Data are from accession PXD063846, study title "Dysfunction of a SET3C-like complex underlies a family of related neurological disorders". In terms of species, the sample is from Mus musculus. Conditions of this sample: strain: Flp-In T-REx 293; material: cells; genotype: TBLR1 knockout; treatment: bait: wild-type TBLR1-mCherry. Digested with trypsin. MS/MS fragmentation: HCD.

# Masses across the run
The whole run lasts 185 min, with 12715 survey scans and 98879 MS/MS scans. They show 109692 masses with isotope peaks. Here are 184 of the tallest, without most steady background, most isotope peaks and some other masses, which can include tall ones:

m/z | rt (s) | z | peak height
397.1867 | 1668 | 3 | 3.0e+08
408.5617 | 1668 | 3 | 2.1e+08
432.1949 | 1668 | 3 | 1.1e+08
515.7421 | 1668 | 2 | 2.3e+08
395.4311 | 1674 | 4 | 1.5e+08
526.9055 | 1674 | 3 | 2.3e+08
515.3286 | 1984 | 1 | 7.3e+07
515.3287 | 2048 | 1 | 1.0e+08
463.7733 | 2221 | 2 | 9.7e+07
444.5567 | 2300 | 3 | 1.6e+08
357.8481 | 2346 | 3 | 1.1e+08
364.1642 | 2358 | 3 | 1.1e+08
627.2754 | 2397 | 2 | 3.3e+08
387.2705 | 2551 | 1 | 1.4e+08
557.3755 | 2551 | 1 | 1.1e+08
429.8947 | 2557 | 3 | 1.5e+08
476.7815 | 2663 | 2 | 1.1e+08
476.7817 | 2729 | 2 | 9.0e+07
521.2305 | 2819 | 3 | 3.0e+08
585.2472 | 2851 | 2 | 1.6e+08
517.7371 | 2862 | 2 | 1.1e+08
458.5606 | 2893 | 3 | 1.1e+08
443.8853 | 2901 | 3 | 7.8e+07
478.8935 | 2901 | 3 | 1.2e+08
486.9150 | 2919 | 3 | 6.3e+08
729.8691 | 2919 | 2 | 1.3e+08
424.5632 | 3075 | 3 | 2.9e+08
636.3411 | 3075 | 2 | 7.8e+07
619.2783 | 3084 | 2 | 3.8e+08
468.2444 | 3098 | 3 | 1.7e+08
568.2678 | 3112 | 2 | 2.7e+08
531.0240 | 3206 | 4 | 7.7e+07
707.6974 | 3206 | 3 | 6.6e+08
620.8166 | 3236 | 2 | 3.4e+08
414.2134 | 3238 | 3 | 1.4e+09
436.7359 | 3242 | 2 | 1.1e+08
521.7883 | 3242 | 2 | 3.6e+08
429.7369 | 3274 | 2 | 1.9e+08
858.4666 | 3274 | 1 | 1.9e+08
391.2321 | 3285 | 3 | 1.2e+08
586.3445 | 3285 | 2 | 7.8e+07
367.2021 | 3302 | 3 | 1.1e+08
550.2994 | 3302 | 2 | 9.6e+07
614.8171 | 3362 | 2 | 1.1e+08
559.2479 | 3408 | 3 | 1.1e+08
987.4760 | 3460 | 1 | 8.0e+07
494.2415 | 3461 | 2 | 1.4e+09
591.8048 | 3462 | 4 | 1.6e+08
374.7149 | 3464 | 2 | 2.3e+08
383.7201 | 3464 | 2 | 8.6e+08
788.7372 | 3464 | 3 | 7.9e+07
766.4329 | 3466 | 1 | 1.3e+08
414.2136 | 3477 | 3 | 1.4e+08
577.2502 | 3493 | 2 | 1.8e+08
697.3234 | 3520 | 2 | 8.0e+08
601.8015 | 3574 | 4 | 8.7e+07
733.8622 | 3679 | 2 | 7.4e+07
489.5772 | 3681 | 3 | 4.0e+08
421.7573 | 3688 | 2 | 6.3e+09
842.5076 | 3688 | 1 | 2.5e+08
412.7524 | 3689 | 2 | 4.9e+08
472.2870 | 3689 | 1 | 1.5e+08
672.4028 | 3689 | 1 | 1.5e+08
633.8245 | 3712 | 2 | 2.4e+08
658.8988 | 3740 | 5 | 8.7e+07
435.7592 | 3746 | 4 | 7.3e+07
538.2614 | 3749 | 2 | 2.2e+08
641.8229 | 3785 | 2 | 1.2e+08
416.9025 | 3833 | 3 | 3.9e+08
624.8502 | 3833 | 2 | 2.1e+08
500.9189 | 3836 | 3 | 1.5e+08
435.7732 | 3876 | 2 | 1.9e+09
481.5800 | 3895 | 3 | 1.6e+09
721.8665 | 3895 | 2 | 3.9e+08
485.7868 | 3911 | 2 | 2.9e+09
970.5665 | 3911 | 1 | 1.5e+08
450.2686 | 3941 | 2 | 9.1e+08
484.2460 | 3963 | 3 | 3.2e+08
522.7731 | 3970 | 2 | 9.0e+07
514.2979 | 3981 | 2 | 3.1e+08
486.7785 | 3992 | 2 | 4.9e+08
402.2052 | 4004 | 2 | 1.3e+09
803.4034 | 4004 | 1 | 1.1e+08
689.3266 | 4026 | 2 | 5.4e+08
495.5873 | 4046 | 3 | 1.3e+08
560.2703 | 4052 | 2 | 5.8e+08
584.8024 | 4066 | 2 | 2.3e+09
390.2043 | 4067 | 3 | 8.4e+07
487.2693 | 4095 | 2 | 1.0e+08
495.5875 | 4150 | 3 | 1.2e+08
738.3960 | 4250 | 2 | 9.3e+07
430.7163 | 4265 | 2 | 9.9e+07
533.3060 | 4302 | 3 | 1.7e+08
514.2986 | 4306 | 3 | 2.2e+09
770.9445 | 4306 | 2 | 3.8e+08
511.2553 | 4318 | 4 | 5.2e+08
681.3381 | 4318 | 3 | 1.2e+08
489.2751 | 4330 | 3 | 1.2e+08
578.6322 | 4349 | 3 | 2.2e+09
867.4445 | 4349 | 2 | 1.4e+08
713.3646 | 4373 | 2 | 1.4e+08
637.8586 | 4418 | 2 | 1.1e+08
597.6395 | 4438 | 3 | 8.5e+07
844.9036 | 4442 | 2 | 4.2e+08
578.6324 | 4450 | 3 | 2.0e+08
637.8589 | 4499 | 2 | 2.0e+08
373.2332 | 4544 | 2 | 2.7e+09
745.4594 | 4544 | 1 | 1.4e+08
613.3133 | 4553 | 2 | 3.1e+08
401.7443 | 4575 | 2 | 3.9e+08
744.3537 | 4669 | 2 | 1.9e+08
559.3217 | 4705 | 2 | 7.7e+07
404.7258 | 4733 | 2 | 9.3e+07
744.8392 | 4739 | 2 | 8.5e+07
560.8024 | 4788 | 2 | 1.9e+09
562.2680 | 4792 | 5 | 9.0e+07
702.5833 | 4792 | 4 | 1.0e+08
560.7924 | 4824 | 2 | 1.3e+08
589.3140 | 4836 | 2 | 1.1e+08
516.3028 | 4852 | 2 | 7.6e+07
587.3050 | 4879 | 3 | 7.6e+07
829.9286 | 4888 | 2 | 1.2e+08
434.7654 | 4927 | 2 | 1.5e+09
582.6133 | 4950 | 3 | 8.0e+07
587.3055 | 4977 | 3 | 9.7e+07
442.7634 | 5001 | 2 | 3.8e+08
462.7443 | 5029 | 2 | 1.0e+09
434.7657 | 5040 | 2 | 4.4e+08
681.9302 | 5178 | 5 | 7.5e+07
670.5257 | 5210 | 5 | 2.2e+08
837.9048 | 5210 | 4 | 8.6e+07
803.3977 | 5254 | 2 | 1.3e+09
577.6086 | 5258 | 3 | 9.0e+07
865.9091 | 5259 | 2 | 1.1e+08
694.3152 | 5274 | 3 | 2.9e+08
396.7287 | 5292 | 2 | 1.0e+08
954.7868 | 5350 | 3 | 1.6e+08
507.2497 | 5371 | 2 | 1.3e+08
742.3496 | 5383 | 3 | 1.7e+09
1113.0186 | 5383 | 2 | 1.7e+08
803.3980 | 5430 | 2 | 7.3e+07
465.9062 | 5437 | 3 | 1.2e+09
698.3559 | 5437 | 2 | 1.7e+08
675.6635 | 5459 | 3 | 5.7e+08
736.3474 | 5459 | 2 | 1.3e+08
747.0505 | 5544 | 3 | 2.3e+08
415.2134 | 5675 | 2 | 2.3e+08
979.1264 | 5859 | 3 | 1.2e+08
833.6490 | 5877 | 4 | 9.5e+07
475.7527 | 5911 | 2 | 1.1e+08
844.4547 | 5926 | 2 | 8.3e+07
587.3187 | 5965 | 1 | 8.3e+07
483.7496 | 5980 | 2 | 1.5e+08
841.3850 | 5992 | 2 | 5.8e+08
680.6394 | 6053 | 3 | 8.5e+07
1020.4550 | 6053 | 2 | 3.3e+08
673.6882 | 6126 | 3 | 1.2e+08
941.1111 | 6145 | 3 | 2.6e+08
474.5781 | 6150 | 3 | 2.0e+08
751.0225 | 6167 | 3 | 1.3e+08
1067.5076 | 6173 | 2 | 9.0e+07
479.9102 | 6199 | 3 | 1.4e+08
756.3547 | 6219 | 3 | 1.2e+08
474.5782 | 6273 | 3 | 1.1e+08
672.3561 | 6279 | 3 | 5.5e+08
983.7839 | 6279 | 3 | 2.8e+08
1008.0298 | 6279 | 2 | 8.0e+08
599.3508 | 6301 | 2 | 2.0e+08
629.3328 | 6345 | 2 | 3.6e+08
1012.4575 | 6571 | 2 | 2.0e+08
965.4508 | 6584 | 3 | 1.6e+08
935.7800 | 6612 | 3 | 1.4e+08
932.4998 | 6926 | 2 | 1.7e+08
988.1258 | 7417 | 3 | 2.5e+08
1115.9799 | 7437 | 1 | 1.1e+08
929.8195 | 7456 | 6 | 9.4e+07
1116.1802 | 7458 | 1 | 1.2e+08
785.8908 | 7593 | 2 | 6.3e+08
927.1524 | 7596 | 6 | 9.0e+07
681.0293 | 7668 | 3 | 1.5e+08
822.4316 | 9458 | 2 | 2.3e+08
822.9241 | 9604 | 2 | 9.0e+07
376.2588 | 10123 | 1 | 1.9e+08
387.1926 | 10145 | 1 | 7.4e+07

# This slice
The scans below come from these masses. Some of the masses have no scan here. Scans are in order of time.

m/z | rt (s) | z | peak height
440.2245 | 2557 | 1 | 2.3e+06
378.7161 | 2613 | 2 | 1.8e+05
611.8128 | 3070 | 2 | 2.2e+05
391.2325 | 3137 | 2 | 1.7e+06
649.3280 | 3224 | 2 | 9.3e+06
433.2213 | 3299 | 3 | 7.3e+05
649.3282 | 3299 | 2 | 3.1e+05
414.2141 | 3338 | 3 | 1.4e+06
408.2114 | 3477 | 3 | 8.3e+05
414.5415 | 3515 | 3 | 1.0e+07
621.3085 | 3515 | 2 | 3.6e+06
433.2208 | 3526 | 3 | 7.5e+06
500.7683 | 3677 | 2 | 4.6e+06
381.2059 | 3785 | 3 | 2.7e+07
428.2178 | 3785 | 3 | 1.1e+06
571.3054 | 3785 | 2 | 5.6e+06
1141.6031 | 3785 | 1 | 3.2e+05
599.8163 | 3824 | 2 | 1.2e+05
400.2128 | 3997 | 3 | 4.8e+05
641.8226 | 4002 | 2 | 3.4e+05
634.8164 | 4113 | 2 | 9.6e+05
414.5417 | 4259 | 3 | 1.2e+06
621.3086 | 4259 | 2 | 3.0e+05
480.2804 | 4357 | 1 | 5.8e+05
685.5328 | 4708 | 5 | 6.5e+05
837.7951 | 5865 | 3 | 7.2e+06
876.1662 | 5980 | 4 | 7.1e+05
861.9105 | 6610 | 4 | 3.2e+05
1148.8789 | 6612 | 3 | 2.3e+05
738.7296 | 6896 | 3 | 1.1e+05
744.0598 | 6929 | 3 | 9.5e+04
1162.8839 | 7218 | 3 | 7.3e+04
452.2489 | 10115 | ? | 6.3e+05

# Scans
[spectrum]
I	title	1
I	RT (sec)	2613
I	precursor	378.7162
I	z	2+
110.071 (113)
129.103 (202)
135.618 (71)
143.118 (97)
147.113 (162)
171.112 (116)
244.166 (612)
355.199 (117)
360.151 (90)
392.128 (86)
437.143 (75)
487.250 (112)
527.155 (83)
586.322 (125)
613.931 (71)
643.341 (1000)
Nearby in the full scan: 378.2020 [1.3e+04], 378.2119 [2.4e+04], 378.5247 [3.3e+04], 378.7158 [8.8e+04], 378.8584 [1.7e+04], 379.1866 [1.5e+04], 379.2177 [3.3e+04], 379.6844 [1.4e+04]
Peptide call: IGVN(+0.98)QPK
Probability: 60%
Competing matches: IGVNQ(+0.98)PK (35%)
Positional isomers that this scan does not fully resolve.
Fragment ions (top candidate):
ion	m/z
y(1)-H2O+	129.10
a(2)+	143.12
y(1)+	147.11
b(2)+	171.11
y(2)+	244.17
y(3)-NH3+	355.20
y(4)+	487.25
y(5)+	586.32
y(6)+	643.34

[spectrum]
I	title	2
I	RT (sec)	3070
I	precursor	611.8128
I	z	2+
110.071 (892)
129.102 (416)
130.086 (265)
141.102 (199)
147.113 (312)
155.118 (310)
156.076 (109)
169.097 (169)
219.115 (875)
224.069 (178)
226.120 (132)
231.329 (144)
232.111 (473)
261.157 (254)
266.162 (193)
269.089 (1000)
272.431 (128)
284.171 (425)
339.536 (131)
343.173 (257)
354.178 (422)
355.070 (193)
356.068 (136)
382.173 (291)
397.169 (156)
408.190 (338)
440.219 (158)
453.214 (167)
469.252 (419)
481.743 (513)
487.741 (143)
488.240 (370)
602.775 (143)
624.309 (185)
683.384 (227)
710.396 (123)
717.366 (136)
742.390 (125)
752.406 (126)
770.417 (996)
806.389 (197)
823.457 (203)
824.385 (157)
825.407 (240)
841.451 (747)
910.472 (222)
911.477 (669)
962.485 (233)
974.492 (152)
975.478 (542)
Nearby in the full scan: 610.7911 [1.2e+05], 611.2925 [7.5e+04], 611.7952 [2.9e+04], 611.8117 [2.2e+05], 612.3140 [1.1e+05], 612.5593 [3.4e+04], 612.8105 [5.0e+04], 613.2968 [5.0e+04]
Peptide call: D(-18.01)GNLASTLGQHK
Probability: 85%
Competing matches: none found
Fragment ions:
ion	m/z
H immonium	110.07
y(1)-H2O+	129.10
y(1)-NH3+	130.09
y(1)+	147.11
y(2)-H2O+	266.16
b(3)+	269.09
y(2)+	284.17
a(4)+	354.18
b(4)+	382.17
b(5)+	453.21
y(4)+	469.25
y(6)+	683.38
y(7)-H2O+	752.41
y(7)+	770.42
y(8)+	841.45

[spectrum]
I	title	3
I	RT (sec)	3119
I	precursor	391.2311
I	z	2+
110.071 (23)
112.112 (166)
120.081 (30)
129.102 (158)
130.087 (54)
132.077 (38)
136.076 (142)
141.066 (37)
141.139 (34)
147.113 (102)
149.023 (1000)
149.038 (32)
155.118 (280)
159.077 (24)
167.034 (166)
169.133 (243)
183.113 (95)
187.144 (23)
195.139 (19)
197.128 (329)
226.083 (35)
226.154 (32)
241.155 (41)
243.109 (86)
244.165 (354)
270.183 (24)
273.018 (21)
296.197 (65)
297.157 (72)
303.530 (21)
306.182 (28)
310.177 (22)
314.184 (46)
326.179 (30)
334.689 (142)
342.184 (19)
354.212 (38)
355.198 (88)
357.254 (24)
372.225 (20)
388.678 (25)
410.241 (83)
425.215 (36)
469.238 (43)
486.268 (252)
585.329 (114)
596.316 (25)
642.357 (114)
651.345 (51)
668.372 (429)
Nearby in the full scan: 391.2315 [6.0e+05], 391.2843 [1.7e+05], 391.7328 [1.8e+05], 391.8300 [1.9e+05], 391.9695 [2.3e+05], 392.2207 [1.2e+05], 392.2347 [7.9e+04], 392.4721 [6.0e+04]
Peptide call: (+26.02)-IGVNQPK
Probability: 60%
Competing matches: none found
Fragment ions:
ion	m/z
a(1)+	112.11
y(1)-H2O+	129.10
y(1)-NH3+	130.09
y(1)+	147.11
a(2)+	169.13
b(2)+	197.13
y(2)-H2O+	226.15
y(2)+	244.17
b(3)+	296.20
y(3)-H2O+	354.21
y(3)-NH3+	355.20
y(3)+	372.23
b(4)+	410.24
y(4)-NH3+	469.24
y(4)+	486.27
y(5)+	585.33
y(6)+	642.36

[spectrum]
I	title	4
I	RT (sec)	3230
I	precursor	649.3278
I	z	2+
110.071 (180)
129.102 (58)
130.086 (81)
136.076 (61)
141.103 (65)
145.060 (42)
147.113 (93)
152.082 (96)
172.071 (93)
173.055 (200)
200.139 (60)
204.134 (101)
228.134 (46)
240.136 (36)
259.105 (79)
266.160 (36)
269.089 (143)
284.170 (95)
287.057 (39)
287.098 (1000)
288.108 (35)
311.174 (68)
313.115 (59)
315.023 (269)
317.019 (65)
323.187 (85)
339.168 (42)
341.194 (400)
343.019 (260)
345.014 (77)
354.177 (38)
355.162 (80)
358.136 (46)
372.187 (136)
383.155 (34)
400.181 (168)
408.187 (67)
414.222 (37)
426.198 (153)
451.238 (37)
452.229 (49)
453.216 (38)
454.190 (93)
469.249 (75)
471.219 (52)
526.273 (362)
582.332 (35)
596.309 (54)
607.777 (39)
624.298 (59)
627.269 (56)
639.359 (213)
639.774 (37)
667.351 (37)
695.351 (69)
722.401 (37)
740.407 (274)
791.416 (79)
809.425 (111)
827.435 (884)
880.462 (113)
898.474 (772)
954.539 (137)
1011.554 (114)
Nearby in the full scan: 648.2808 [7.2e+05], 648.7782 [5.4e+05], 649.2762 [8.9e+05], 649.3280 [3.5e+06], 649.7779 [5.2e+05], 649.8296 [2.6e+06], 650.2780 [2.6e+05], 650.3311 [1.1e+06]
Peptide call: DGNLASTLGQH(+57.02)K
Probability: 75%
Competing matches: none found
Fragment ions:
ion	m/z
H immonium	110.07
y(1)-H2O+	129.10
y(1)-NH3+	130.09
a(2)+	145.06
y(1)+	147.11
internal GN	172.07
b(2)+	173.06
internal NL-CO	200.14
internal NL	228.13
a(3)+	259.11
b(3)-H2O+	269.09
b(3)+	287.10
y(2)+	341.19
a(4)+	372.19
b(4)-NH3+	383.16
b(4)+	400.18
y(7)++	414.22
y(3)-H2O+	451.24
y(3)-NH3+	452.23
b(5)-NH3+	454.19
y(3)+	469.25
b(5)+	471.22
y(4)+	526.27
y(5)+	639.36
y(6)+	740.41
y(7)-H2O+	809.43
y(7)+	827.44
y(8)-H2O+	880.46
y(8)+	898.47
y(9)+	1011.55

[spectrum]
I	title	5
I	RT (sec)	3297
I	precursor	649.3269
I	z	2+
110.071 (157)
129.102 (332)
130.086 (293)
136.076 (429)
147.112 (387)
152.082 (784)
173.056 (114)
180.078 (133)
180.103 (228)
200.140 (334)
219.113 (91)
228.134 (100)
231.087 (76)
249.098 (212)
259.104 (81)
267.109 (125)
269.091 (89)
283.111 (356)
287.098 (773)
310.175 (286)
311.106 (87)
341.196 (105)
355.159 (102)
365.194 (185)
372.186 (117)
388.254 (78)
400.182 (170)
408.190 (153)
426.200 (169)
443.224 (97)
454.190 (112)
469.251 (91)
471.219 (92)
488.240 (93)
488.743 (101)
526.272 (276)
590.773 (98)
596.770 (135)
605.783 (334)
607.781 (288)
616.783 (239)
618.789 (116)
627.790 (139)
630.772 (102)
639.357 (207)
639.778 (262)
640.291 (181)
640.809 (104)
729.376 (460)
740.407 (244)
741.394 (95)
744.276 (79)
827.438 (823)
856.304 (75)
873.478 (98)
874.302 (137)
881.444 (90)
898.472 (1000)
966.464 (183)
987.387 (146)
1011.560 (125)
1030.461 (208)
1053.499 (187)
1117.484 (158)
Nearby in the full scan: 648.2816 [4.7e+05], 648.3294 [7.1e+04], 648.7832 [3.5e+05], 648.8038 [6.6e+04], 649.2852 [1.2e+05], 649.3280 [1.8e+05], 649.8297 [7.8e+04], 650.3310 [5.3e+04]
Peptide call: DGNLASTLGQH(+57.02)K
Probability: 90%
Competing matches: none found
Fragment ions:
ion	m/z
H immonium	110.07
y(1)-H2O+	129.10
y(1)-NH3+	130.09
y(1)+	147.11
b(2)+	173.06
a(3)+	259.10
b(3)-H2O+	269.09
b(3)+	287.10
y(2)+	341.20
a(4)+	372.19
b(4)+	400.18
a(5)+	443.22
b(5)-NH3+	454.19
y(3)+	469.25
b(5)+	471.22
y(4)+	526.27
y(5)+	639.36
parent-NH3++	640.81
y(6)+	740.41
y(7)+	827.44
y(8)-NH3+	881.44
y(8)+	898.47
y(9)+	1011.56

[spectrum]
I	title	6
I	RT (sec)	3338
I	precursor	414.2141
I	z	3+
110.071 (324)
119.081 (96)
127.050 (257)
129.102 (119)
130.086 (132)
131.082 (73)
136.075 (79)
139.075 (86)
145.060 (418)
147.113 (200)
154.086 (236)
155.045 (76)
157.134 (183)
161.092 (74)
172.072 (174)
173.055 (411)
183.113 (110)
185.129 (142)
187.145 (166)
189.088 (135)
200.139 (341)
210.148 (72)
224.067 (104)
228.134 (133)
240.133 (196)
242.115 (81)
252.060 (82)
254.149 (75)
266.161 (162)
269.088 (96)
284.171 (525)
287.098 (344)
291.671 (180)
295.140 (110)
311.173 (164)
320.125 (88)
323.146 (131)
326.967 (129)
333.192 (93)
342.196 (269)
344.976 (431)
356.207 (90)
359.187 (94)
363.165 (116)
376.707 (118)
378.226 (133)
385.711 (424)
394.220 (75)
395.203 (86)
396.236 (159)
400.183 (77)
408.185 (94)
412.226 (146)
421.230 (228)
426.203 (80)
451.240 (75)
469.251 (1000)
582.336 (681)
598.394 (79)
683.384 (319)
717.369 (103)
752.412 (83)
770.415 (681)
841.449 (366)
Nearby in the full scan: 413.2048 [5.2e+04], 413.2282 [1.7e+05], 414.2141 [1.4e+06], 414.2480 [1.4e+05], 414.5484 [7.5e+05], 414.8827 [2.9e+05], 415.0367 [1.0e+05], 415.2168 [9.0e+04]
Compared with scan 5, the neutral mass is about 57.02 Da lighter. Recurring here: scan 5's b(2)+, b(3)+, b(4)+ and y(1)+. Moved by the same mass: that scan's y(2)+ to 284.17, y(3)+ to 412.23, y(4)+ to 469.25, y(5)+ to 582.34, y(6)+ to 683.38.
Peptide call: DGNLASTLGQHK
Probability: 99%
Competing matches: none found
Fragment ions:
ion	m/z
H immonium	110.07
y(1)-H2O+	129.10
y(1)-NH3+	130.09
a(2)+	145.06
y(1)+	147.11
b(2)-H2O+	155.05
internal LA-CO	157.13
internal ST-CO	161.09
internal GN	172.07
b(2)+	173.06
internal LA	185.13
internal ST	189.09
internal NL-CO	200.14
internal NL	228.13
y(2)-H2O+	266.16
b(3)-H2O+	269.09
y(2)+	284.17
b(3)+	287.10
y(5)++	291.67
internal GQH	323.15
y(6)-H2O++	333.19
y(6)++	342.20
y(7)-H2O++	376.71
y(7)++	385.71
y(3)-H2O+	394.22
y(3)-NH3+	395.20
b(4)+	400.18
y(3)+	412.23
y(8)++	421.23
y(4)-H2O+	451.24
y(4)+	469.25
y(5)+	582.34
y(6)+	683.38
y(7)+	770.42
y(8)+	841.45

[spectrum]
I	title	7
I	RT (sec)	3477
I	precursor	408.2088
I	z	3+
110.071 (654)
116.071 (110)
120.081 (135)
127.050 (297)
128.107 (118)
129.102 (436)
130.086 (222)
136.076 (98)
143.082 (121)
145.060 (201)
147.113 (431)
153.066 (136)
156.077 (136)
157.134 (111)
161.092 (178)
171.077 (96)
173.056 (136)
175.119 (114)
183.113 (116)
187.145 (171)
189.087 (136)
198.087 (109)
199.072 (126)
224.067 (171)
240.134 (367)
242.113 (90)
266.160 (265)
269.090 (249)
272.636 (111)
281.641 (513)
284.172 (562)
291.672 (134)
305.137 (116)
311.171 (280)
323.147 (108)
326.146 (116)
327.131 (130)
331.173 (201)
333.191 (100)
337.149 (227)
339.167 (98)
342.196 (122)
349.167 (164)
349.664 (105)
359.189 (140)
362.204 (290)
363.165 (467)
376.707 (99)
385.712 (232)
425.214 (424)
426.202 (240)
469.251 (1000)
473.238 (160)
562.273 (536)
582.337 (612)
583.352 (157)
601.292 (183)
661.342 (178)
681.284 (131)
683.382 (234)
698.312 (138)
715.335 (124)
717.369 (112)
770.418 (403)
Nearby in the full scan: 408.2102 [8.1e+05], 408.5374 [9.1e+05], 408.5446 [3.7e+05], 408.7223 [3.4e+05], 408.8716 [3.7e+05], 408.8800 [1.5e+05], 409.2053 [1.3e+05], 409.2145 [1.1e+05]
The same neutral mass as scan 2, in a different charge state, but 7 min later. Recurring here: that scan's b(3)+, y(1)+, y(2)+, y(4)+, y(6)+ and y(7)+.
Peptide call: D(-18.01)GNLASTLGQHK
Probability: 65%
Competing matches: none found
Fragment ions:
ion	m/z
H immonium	110.07
a(2)+	127.05
y(1)-H2O+	129.10
y(1)-NH3+	130.09
y(1)+	147.11
y(2)-H2O+	266.16
b(3)+	269.09
y(2)+	284.17
y(5)++	291.67
internal GQH	323.15
y(6)-H2O++	333.19
y(6)++	342.20
y(7)-H2O++	376.71
y(7)++	385.71
y(4)+	469.25
y(5)+	582.34
y(6)+	683.38
y(7)+	770.42

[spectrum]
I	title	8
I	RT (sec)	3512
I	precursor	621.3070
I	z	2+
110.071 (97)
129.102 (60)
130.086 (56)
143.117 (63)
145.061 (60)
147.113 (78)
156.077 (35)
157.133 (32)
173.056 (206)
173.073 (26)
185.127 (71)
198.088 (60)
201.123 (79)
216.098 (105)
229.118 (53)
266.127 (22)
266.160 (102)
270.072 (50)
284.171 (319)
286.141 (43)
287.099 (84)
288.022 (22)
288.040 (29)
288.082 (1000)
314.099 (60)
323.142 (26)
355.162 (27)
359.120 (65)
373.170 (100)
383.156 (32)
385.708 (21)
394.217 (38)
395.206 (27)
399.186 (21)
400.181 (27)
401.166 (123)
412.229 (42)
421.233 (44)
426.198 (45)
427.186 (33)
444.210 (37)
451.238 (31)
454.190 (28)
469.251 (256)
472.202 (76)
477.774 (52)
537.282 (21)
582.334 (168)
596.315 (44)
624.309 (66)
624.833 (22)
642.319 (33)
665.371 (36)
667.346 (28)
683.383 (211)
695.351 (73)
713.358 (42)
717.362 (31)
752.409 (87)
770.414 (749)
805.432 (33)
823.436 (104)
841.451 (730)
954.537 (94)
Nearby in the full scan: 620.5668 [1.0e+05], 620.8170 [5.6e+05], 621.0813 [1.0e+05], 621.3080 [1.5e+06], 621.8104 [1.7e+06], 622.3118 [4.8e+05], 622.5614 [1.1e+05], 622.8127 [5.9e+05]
Compared with scan 6, the neutral mass is about 0.98 Da heavier. The peaks in common include that scan's y(3)+, y(4)+, y(5)+, y(6)+, y(7)+, y(7)++, y(8)+ and y(8)++. Moved by the same mass: that scan's b(3)+ to 288.08, b(4)+ to 401.17.
Peptide call: DGN(+0.98)LASTLGQHK
Probability: 99%
Competing matches: none found
Fragment ions:
ion	m/z
H immonium	110.07
y(1)-H2O+	129.10
y(1)-NH3+	130.09
a(2)+	145.06
y(1)+	147.11
internal LA-CO	157.13
b(2)+	173.06
internal LA	185.13
internal N(+0.98)L-CO	201.12
internal N(+0.98)L	229.12
y(2)-H2O+	266.16
b(3)-H2O+	270.07
y(2)+	284.17
internal GN(+0.98)L	286.14
b(3)+	288.08
a(4)+	373.17
b(4)-H2O+	383.16
y(7)++	385.71
y(3)-H2O+	394.22
y(3)-NH3+	395.21
b(4)+	401.17
y(3)+	412.23
y(8)++	421.23
a(5)+	444.21
y(4)-H2O+	451.24
b(5)-H2O+	454.19
y(4)+	469.25
b(5)+	472.20
y(9)++	477.77
y(5)+	582.33
y(6)-H2O+	665.37
y(6)+	683.38
y(7)-H2O+	752.41
y(7)+	770.41
y(8)-H2O+	823.44
y(8)+	841.45
y(9)+	954.54

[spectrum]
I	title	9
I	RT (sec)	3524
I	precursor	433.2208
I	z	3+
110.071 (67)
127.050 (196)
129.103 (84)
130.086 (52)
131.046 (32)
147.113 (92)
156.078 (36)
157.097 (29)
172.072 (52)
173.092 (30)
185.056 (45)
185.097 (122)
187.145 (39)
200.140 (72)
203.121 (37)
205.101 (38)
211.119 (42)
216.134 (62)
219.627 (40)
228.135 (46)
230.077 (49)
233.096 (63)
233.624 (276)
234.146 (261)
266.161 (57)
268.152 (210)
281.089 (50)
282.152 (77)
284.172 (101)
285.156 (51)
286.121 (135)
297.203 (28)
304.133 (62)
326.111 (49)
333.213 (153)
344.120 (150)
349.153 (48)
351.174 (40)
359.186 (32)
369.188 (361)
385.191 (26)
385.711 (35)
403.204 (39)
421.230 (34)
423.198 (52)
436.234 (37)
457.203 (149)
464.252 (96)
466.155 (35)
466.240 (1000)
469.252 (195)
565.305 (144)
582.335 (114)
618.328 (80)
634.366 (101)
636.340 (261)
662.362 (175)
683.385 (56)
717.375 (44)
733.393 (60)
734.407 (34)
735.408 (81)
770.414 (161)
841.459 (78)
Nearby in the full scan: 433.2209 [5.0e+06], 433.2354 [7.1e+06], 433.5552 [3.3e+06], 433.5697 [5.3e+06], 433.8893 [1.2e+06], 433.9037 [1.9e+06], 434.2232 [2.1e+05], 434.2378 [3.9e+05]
Against scan 6, this peptide measures about 57.02 Da heavier. Shared peaks include scan 6's y(2)+, y(4)+, y(5)+, y(6)+, y(7)+, y(7)++, y(8)+ and y(8)++. Moved by the same mass: scan 6's b(2)+ to 230.08, b(3)+ to 344.12, b(4)+ to 457.20.
Peptide call: (+57.02)-DGNLASTLGQHK
Probability: 65%
Competing matches: D(+57.02)GNLASTLGQHK (5%)
Positional isomers that this scan does not fully resolve.
Fragment ions (top candidate):
ion	m/z
H immonium	110.07
y(1)-H2O+	129.10
y(1)-NH3+	130.09
y(1)+	147.11
b(2)+	230.08
y(2)-H2O+	266.16
y(2)+	284.17
internal GNL	285.16
b(3)-H2O+	326.11
b(3)+	344.12
y(7)++	385.71
y(8)++	421.23
b(4)+	457.20
y(4)+	469.25
y(5)-NH3+	565.31
y(5)+	582.34
y(6)+	683.39
y(7)+	770.41
y(8)+	841.46

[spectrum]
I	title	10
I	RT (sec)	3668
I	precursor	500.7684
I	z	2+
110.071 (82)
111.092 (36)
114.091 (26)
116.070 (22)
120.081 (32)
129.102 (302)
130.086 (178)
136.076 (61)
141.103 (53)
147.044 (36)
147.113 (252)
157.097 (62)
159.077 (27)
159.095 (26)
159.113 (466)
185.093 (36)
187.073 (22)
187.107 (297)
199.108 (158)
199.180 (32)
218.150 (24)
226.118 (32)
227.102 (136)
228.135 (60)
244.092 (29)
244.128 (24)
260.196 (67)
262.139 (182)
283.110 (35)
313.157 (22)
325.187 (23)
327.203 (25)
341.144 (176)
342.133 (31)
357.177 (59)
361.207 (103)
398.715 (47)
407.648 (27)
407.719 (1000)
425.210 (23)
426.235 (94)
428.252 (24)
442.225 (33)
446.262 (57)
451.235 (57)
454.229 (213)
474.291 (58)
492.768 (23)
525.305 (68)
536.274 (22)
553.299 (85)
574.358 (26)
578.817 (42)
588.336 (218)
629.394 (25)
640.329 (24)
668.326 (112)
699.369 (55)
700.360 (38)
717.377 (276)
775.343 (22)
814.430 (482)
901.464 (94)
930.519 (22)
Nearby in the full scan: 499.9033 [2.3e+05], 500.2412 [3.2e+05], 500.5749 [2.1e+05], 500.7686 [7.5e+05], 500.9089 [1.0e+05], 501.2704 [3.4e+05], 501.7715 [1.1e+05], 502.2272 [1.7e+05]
Peptide call: VSPENLVDK
Probability: 99%
Competing matches: none found
Fragment ions:
ion	m/z
y(1)-H2O+	129.10
y(1)-NH3+	130.09
y(1)+	147.11
internal SP-CO	157.10
a(2)+	159.11
internal SP	185.09
b(2)+	187.11
internal PE-CO	199.11
internal PE	227.10
internal NL	228.14
internal EN	244.09
y(2)-H2O+	244.13
y(2)+	262.14
internal NLV	327.20
internal PEN	341.14
internal ENL	357.18
y(3)+	361.21
y(7)-H2O++	398.72
y(7)++	407.72
y(8)-H2O++	442.23
y(8)++	451.24
internal PENL	454.23
y(4)+	474.29
internal PENLV	553.30
y(5)+	588.34
b(6)+	640.33
internal PENLVD	668.33
y(6)-H2O+	699.37
y(6)+	717.38
y(7)+	814.43
y(8)+	901.46

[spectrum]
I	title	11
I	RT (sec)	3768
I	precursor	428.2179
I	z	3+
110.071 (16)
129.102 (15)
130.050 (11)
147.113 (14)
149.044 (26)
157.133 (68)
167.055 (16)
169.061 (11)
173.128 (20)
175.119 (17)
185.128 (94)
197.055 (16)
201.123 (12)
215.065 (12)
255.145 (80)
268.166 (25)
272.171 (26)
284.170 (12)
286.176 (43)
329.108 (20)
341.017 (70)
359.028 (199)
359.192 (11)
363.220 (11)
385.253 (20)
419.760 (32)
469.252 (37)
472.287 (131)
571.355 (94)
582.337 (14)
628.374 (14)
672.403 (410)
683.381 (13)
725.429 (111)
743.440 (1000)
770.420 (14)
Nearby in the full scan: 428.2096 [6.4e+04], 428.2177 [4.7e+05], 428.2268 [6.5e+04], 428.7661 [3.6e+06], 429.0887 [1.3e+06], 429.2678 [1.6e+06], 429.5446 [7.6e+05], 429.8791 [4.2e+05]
Peptide call: (+42.01)-DGNLASTLGQHK
Probability: 35%
Competing matches: none found
Fragment ions:
ion	m/z
H immonium	110.07
y(1)-H2O+	129.10
a(1)+	130.05
y(1)+	147.11
b(2)-H2O+	197.06
b(2)+	215.07
y(2)+	284.17
b(3)+	329.11
y(4)+	469.25
y(5)+	582.34
y(6)+	683.38
y(7)+	770.42

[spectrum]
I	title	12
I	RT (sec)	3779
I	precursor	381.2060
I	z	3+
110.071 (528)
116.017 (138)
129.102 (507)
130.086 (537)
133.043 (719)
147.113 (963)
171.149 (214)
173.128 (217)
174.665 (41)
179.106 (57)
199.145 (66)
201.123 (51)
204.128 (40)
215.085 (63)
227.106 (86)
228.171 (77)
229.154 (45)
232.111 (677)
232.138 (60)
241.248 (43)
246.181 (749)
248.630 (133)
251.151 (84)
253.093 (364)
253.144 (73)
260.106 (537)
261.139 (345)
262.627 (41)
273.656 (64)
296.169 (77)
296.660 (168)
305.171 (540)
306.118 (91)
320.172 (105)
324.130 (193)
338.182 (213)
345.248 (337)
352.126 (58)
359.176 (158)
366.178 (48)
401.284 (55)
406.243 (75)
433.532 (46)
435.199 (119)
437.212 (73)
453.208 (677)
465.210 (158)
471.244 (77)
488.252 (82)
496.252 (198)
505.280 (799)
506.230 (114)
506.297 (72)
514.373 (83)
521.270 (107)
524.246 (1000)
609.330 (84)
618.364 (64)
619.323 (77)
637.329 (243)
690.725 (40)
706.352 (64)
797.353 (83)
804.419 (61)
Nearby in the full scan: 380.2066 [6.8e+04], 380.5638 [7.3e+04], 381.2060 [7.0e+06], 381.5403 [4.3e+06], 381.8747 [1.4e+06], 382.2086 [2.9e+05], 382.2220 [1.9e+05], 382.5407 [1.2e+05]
Peptide call: SLHDALC(+57.02)VVK
Probability: 99%
Competing matches: none found
Fragment ions:
ion	m/z
H immonium	110.07
y(1)-H2O+	129.10
y(1)-NH3+	130.09
C(cam) immonium	133.04
y(1)+	147.11
internal VV-CO	171.15
y(3)++	173.13
internal VV	199.15
b(2)+	201.12
b(4)++	227.11
y(2)-H2O+	228.17
y(2)-NH3+	229.15
internal C(+57.02)V-CO	232.11
y(2)+	246.18
internal LH	251.15
internal HD	253.09
y(4)++	253.14
internal C(+57.02)V	260.11
b(5)++	262.63
b(3)-H2O+	320.17
internal HDA	324.13
b(3)+	338.18
y(3)+	345.25
internal C(+57.02)VV	359.18
internal LHD	366.18
b(4)-H2O+	435.20
internal LHDA	437.21
b(4)+	453.21
y(8)++	471.24
y(4)-NH3+	488.25
a(5)+	496.25
y(4)+	505.28
b(5)-H2O+	506.23
b(5)+	524.25
a(6)+	609.33
y(5)+	618.36
b(6)-H2O+	619.32
b(6)+	637.33
b(7)+	797.35
y(7)+	804.42

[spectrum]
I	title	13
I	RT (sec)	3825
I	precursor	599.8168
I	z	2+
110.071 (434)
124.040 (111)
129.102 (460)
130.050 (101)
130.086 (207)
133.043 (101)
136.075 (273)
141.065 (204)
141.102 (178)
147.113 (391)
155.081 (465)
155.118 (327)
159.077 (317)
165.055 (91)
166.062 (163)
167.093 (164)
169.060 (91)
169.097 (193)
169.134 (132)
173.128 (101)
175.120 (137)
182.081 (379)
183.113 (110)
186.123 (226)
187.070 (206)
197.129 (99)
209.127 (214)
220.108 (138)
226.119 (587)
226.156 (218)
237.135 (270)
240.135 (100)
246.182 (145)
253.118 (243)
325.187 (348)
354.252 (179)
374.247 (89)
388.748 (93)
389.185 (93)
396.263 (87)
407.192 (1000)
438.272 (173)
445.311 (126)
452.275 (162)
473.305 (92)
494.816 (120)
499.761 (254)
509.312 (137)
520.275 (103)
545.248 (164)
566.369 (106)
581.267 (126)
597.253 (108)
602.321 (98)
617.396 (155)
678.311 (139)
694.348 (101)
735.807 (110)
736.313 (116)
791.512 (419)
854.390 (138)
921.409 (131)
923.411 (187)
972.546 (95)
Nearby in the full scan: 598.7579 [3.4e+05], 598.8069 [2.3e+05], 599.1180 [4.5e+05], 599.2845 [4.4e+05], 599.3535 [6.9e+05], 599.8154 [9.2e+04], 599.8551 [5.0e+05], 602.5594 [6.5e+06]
Peptide call: SLH(+57.02)DALC(+57.02)VVK
Probability: 25%
Competing matches: SLHD(+57.02)ALC(+57.02)VVK (10%)
Positional isomers that this scan does not fully resolve.
Fragment ions (top candidate):
ion	m/z
H immonium	110.07
y(1)-H2O+	129.10
y(1)-NH3+	130.09
C(cam) immonium	133.04
y(1)+	147.11
a(2)+	173.13
b(2)-H2O+	183.11
y(2)+	246.18
y(8)++	499.76
b(5)+	581.27
b(6)+	694.35
b(7)+	854.39

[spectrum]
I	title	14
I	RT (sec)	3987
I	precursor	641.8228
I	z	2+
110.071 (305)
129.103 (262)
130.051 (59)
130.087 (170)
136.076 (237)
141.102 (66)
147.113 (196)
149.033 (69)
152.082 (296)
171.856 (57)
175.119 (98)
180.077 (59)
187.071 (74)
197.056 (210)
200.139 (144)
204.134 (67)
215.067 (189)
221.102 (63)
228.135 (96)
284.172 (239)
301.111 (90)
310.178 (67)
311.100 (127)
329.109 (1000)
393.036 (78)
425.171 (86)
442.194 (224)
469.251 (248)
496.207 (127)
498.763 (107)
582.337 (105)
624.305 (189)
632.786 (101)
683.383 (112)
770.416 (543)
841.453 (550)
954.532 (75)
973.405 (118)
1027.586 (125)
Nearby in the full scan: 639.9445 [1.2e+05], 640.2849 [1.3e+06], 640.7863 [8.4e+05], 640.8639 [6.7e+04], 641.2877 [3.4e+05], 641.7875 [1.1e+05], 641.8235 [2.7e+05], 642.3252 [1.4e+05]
Relative to scan 6, the neutral mass is about 42.01 Da heavier. Recurring here: scan 6's y(1)+, y(2)+, y(4)+, y(5)+, y(6)+, y(7)+ and y(8)+. Shifted by that mass: scan 6's b(2)+ to 215.07, b(3)+ to 329.11, b(4)+ to 442.19.
Peptide call: (+42.01)-DGNLASTLGQHK
Probability: 85%
Competing matches: none found
Fragment ions:
ion	m/z
H immonium	110.07
y(1)-H2O+	129.10
a(1)+	130.05
y(1)-NH3+	130.09
y(1)+	147.11
a(2)+	187.07
b(2)-H2O+	197.06
internal NL-CO	200.14
b(2)+	215.07
internal NL	228.14
y(2)+	284.17
a(3)+	301.11
b(3)-H2O+	311.10
b(3)+	329.11
b(4)-NH3+	425.17
b(4)+	442.19
y(4)+	469.25
b(5)-NH3+	496.21
y(5)+	582.34
y(6)+	683.38
y(7)+	770.42
y(8)+	841.45
y(9)+	954.53

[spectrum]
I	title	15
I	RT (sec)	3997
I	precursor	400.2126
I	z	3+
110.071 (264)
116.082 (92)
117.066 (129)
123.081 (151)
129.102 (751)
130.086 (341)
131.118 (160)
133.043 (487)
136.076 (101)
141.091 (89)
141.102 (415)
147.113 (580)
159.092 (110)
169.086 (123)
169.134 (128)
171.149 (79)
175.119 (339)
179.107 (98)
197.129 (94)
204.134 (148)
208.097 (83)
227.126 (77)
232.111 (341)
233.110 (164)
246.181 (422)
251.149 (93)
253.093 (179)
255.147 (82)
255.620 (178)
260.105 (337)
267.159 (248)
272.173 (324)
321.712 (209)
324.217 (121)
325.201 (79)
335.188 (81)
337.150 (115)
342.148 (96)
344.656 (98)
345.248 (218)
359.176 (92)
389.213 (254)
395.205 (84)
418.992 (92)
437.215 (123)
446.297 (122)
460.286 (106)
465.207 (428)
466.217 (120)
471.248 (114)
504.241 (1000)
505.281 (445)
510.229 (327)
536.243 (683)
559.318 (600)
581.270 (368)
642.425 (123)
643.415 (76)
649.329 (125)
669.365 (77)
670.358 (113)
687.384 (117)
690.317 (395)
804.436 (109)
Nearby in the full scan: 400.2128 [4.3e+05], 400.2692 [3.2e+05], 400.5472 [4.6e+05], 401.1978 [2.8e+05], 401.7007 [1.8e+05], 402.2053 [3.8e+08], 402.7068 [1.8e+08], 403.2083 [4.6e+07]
Compared with scan 12, this peptide measures about 57.02 Da heavier. Shared peaks include scan 12's y(1)+, y(2)+, y(3)+, y(4)+, y(7)+ and y(8)++. Moved by the same mass, divided by the ion's charge: scan 12's b(3)+ to 395.21, b(4)+ to 510.23, b(4)++ to 255.62, b(5)+ to 581.27.
Peptide call: (+57.02)-SLHDALC(+57.02)VVK
Probability: 65%
Competing matches: none found
Fragment ions:
ion	m/z
H immonium	110.07
a(1)+	117.07
y(1)-H2O+	129.10
y(1)-NH3+	130.09
C(cam) immonium	133.04
y(1)+	147.11
y(2)+	246.18
b(4)++	255.62
y(3)+	345.25
internal C(+57.02)VV	359.18
b(3)+	395.21
internal LHDA	437.22
y(8)++	471.25
y(4)+	505.28
b(4)+	510.23
b(5)+	581.27
y(7)+	804.44

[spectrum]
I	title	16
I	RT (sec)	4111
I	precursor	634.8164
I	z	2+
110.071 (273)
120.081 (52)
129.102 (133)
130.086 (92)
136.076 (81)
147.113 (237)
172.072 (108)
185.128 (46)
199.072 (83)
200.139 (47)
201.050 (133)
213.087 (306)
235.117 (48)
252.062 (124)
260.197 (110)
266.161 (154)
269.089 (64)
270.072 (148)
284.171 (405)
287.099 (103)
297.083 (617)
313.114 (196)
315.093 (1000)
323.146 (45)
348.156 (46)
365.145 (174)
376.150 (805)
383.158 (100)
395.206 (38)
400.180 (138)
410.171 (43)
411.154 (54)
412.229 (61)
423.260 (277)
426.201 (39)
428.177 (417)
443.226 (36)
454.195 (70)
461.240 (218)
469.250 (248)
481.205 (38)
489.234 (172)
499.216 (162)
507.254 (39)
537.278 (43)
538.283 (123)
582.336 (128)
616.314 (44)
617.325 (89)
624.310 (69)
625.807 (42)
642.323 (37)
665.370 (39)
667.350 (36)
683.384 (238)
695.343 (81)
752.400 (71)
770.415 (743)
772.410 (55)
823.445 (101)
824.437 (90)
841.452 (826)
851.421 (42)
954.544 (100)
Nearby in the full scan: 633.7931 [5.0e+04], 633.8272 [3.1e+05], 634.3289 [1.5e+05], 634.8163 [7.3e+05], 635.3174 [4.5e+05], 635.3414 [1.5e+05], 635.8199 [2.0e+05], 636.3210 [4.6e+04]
Against scan 6, this peptide measures about 28.00 Da heavier. Recurring here: scan 6's y(1)+, y(2)+, y(3)+, y(4)+, y(5)+, y(6)+, y(7)+ and y(8)+. Moved by the same mass: scan 6's b(2)+ to 201.05, b(3)+ to 315.09, b(4)+ to 428.18.
Peptide call: (+27.99)-DGNLASTLGQHK
Probability: 85%
Competing matches: none found
Fragment ions:
ion	m/z
H immonium	110.07
y(1)-H2O+	129.10
y(1)-NH3+	130.09
y(1)+	147.11
internal GN	172.07
internal LA	185.13
b(2)+	201.05
y(2)-H2O+	266.16
y(2)+	284.17
a(3)+	287.10
b(3)-H2O+	297.08
b(3)+	315.09
internal GQH	323.15
y(3)-NH3+	395.21
a(4)+	400.18
b(4)-H2O+	410.17
b(4)-NH3+	411.15
y(3)+	412.23
b(4)+	428.18
y(4)+	469.25
b(5)-H2O+	481.21
b(5)+	499.22
y(5)+	582.34
parent-H2O++	625.81
y(6)-H2O+	665.37
y(6)+	683.38
y(7)-H2O+	752.40
y(7)+	770.42
y(8)-H2O+	823.45
y(8)+	841.45
y(9)+	954.54

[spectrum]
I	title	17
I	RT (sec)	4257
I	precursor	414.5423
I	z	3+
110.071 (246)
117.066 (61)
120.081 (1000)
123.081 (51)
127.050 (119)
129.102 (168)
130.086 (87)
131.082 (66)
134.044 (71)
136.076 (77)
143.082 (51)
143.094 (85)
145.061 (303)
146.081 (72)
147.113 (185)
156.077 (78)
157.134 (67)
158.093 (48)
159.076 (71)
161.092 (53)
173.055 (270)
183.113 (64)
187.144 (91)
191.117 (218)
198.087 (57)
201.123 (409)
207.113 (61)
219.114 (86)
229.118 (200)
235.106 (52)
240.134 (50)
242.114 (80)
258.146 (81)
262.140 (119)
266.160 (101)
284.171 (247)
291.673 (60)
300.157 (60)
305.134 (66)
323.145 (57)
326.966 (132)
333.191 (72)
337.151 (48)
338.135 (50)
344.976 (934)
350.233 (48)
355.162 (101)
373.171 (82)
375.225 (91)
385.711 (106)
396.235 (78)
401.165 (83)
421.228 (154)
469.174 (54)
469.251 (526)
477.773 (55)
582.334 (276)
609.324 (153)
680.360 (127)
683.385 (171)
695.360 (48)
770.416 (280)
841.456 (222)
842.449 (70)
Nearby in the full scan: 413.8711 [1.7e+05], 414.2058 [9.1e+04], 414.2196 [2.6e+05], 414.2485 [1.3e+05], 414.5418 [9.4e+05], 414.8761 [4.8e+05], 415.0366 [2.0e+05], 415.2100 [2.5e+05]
Same neutral mass as scan 8, at another charge, but 12 min later. Shared peaks include that scan's y(4)+, y(5)+, y(6)+, y(7)+, y(7)++, y(8)+, y(8)++ and y(9)++.
Peptide call: DGN(+0.98)LASTLGQHK
Probability: 98%
Competing matches: none found
Fragment ions:
ion	m/z
H immonium	110.07
y(1)-H2O+	129.10
y(1)-NH3+	130.09
a(2)+	145.06
y(1)+	147.11
b(2)+	173.06
y(2)-H2O+	266.16
y(2)+	284.17
y(5)++	291.67
internal N(+0.98)LA	300.16
internal GQH	323.15
y(6)-H2O++	333.19
a(4)+	373.17
y(7)++	385.71
b(4)+	401.17
y(8)++	421.23
y(4)+	469.25
y(9)++	477.77
y(5)+	582.33
y(6)+	683.39
y(7)+	770.42
y(8)+	841.46

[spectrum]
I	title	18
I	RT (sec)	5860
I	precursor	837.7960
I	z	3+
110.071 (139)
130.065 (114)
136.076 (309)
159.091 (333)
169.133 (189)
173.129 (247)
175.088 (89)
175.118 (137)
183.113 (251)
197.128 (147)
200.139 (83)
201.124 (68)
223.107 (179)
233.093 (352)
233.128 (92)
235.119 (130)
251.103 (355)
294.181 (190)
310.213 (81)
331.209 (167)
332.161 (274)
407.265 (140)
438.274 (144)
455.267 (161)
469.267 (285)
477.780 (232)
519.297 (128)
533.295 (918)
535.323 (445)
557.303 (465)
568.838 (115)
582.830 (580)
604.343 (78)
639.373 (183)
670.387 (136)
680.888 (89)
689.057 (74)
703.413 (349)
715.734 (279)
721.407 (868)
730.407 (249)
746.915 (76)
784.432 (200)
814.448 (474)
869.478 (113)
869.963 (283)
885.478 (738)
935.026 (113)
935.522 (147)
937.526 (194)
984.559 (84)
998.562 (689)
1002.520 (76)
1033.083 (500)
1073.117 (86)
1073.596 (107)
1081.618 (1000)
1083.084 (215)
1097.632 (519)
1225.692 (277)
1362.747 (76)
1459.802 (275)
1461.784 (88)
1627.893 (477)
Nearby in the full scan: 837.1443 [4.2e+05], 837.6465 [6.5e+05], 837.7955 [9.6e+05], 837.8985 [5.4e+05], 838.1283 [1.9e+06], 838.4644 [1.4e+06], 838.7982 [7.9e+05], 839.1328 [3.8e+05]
Peptide call: YSVPPVLQPAPHQVITNLPEGVR
Probability: 99%
Competing matches: none found
Fragment ions:
ion	m/z
H immonium	110.07
Y immonium	136.08
internal VP-CO	169.13
y(1)+	175.12
internal VP	197.13
a(2)+	223.11
b(2)-H2O+	233.09
internal PH	235.12
b(2)+	251.10
internal VPP	294.18
internal PVL	310.21
y(3)+	331.21
b(3)-H2O+	332.16
internal PPVL	407.27
internal PVLQ	438.27
internal PPVLQ	535.32
y(5)+	557.30
y(11)-H2O++	604.34
y(6)+	670.39
y(20)+++	721.41
y(13)++	730.41
y(7)+	784.43
y(15)++	814.45
y(16)-H2O++	869.48
y(16)-NH3++	869.96
y(8)+	885.48
y(17)++	935.03
y(17)++ M+1	935.52
y(18)++	984.56
y(9)+	998.56
y(19)++	1033.08
y(20)++	1081.62
y(10)+	1097.63
y(11)+	1225.69
y(12)+	1362.75
y(13)+	1459.80
y(15)+	1627.89

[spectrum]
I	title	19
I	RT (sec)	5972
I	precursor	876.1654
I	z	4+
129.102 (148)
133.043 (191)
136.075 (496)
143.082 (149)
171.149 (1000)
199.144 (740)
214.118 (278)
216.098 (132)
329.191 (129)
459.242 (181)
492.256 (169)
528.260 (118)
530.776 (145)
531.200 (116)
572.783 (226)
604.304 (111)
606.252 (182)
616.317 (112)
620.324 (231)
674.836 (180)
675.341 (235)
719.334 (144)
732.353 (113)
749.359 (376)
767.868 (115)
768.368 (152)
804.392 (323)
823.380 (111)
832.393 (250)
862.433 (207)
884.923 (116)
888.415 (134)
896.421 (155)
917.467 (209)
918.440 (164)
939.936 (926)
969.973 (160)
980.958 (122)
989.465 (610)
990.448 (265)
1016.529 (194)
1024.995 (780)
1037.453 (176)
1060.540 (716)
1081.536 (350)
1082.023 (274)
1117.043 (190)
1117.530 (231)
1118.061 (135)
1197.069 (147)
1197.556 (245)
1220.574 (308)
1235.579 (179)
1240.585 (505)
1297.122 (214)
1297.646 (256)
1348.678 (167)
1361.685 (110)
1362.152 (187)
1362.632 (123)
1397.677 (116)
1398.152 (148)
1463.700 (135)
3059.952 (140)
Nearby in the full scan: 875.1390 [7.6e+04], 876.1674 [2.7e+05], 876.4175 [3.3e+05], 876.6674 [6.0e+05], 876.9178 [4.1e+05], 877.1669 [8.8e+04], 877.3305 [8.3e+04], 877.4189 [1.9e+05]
Peptide call: VVYGGGAAEISC(+57.02)ALAVSQEADK(+57.02)C(+57.02)PTLEQYAMR
Probability: 15%
Competing matches: VVYGGGAAEISC(+57.02)ALAVSQEAD(+57.02)KC(+57.02)PTLEQYAMR (5%); VVYGGGAAEISC(+57.02)ALAVSQE(+57.02)ADKC(+57.02)PTLEQYAMR (5%); VVYGGGAAEISC(+57.02)ALAVSQEADKC(+57.02)PTLEQYAM(+57.02)R (5%)
Positional isomers that this scan does not fully resolve.
Fragment ions (top candidate):
ion	m/z
C(cam) immonium	133.04
Y immonium	136.08
a(2)+	171.15
b(2)+	199.14
b(7)+	604.30
b(8)+	675.34
internal PTLEQY	732.35
b(9)+	804.39
b(10)+	917.47
y(15)-H2O++	939.94
y(26)+++	990.45
b(22)++	1117.53
b(23)++	1197.56
b(13)+	1235.58
y(21)-H2O++	1240.59
b(14)+	1348.68

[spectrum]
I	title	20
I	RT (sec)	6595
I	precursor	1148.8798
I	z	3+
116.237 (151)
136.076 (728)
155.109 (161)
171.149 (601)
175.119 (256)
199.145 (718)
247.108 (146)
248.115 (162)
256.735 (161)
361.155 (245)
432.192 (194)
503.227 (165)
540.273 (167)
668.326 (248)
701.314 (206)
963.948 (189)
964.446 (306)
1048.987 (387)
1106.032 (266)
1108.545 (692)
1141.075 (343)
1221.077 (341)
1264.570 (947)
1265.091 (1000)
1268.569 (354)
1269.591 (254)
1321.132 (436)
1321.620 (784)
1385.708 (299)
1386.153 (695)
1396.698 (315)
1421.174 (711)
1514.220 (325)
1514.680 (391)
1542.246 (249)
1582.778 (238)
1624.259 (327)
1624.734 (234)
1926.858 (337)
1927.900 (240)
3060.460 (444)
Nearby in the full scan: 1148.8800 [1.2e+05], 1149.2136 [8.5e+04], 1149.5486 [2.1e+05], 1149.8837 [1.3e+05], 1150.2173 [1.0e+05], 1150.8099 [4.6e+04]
Peptide call: VVYGGGAAEISC(+57.02)ALAVSQEADKC(+57.02)PTLEQYAMR
Probability: 90%
Competing matches: none found
Fragment ions:
ion	m/z
Y immonium	136.08
a(2)+	171.15
y(1)+	175.12
b(2)+	199.15
internal ISC(+57.02)	361.16
internal ISC(+57.02)A	432.19
y(5)+	668.33
y(16)++	963.95
y(16)++ M+1	964.45
y(18)++	1048.99
y(9)+	1108.55
y(21)++	1221.08
y(22)++	1264.57
y(10)+	1268.57
y(23)++	1321.13
y(11)+	1396.70
y(25)++	1421.17
y(16)+	1926.86

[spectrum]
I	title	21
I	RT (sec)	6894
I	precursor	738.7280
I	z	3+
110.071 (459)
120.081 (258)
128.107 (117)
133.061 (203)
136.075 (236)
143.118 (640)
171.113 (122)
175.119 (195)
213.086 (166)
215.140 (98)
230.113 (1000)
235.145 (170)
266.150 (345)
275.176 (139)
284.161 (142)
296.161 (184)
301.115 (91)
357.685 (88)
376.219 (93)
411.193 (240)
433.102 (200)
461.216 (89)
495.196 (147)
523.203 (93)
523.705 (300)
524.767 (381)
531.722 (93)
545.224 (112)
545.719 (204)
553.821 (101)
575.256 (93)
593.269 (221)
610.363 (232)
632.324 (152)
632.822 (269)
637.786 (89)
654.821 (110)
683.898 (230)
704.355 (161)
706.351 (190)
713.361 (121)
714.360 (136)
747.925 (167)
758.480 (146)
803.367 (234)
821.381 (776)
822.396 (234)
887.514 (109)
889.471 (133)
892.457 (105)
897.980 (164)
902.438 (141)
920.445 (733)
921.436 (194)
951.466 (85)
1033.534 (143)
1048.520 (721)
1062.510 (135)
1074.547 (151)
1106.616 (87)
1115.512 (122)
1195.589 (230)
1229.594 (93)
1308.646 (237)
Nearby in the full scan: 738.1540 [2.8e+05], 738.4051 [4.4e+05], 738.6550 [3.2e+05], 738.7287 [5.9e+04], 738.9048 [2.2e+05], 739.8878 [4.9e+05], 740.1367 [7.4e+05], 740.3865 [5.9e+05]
Peptide call: (+26.02)-KLGGTIDDC(+57.02)ELVEGLVLTQK
Probability: 25%
Competing matches: none found
Fragment ions:
ion	m/z
y(2)+	275.18
y(3)+	376.22
y(7)+	758.48
y(8)+	887.51
b(10)+	1115.51

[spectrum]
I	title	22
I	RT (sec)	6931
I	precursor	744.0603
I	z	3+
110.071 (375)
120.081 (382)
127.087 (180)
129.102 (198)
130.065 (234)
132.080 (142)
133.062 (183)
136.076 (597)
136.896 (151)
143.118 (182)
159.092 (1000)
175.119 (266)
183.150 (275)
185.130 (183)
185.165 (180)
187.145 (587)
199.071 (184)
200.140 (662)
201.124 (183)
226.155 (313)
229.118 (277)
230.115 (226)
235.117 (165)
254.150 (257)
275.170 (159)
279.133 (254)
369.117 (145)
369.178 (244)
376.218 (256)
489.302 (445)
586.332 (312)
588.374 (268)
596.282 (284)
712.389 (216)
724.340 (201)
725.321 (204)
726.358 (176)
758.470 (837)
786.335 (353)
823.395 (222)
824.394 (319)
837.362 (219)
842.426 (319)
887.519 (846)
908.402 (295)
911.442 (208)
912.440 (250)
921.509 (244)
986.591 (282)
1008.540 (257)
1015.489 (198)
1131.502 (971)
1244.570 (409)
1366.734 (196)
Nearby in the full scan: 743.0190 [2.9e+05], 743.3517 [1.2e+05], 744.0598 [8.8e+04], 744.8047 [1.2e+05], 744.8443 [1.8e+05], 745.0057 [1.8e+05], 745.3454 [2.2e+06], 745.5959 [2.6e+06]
Peptide call: unidentified

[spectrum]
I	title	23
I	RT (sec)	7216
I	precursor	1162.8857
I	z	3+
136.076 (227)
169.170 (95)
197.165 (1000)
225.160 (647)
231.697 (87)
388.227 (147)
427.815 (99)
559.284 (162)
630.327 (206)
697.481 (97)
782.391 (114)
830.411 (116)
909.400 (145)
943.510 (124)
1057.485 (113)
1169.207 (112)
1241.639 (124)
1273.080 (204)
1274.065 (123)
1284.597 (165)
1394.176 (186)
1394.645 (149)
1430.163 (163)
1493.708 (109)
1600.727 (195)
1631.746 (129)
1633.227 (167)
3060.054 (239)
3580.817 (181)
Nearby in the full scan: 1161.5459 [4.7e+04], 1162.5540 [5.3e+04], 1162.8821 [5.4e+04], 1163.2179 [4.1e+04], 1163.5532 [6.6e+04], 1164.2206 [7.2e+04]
Peptide call: (+26.02)-VVYGGGAAEISC(+57.02)ALAVSQEADKC(+57.02)PTLEQYAM(+15.99)R
Probability: 40%
Competing matches: none found
Fragment ions:
ion	m/z
Y immonium	136.08
a(2)+	197.17
b(2)+	225.16
b(3)+	388.23
b(6)+	559.28
b(7)+	630.33
b(9)+	830.41
y(7)-NH3+	909.40
y(10)+	1284.60
y(11)-H2O+	1394.65
y(30)++	1631.75

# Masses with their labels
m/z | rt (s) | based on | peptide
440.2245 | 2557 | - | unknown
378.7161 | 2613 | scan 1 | IGVN(+0.98)QPK (site uncertain)
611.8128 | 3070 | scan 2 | D(-18.01)GNLASTLGQHK
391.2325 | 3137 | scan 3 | (+26.02)-IGVNQPK (uncertain)
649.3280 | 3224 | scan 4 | DGNLASTLGQH(+57.02)K (uncertain)
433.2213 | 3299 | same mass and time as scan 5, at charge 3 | DGNLASTLGQH(+57.02)K
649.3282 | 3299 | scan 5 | DGNLASTLGQH(+57.02)K
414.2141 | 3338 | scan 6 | DGNLASTLGQHK
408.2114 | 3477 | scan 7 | D(-18.01)GNLASTLGQHK (uncertain)
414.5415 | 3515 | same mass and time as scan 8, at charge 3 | DGN(+0.98)LASTLGQHK
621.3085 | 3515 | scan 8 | DGN(+0.98)LASTLGQHK
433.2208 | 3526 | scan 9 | (+57.02)-DGNLASTLGQHK (uncertain)
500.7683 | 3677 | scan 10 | VSPENLVDK
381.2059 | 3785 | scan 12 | SLHDALC(+57.02)VVK
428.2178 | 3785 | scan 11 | (+42.01)-DGNLASTLGQHK (only a guess)
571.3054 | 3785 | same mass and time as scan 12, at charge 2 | SLHDALC(+57.02)VVK
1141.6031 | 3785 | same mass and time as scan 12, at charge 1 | SLHDALC(+57.02)VVK
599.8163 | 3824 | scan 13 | SLH(+57.02)DALC(+57.02)VVK (only a guess)
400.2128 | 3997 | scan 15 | (+57.02)-SLHDALC(+57.02)VVK (uncertain)
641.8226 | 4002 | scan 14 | (+42.01)-DGNLASTLGQHK
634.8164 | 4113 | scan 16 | (+27.99)-DGNLASTLGQHK
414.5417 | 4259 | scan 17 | DGN(+0.98)LASTLGQHK
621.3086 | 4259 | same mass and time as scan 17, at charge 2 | DGN(+0.98)LASTLGQHK
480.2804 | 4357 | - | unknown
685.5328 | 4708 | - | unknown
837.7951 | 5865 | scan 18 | YSVPPVLQPAPHQVITNLPEGVR
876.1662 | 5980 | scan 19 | VVYGGGAAEISC(+57.02)ALAVSQEADK(+57.02)C(+57.02)PTLEQYAMR (only a guess)
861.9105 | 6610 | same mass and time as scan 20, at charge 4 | VVYGGGAAEISC(+57.02)ALAVSQEADKC(+57.02)PTLEQYAMR
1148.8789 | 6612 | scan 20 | VVYGGGAAEISC(+57.02)ALAVSQEADKC(+57.02)PTLEQYAMR
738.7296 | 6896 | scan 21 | (+26.02)-KLGGTIDDC(+57.02)ELVEGLVLTQK (only a guess)
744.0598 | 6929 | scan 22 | unknown
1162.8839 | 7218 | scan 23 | (+26.02)-VVYGGGAAEISC(+57.02)ALAVSQEADKC(+57.02)PTLEQYAM(+15.99)R (only a guess)
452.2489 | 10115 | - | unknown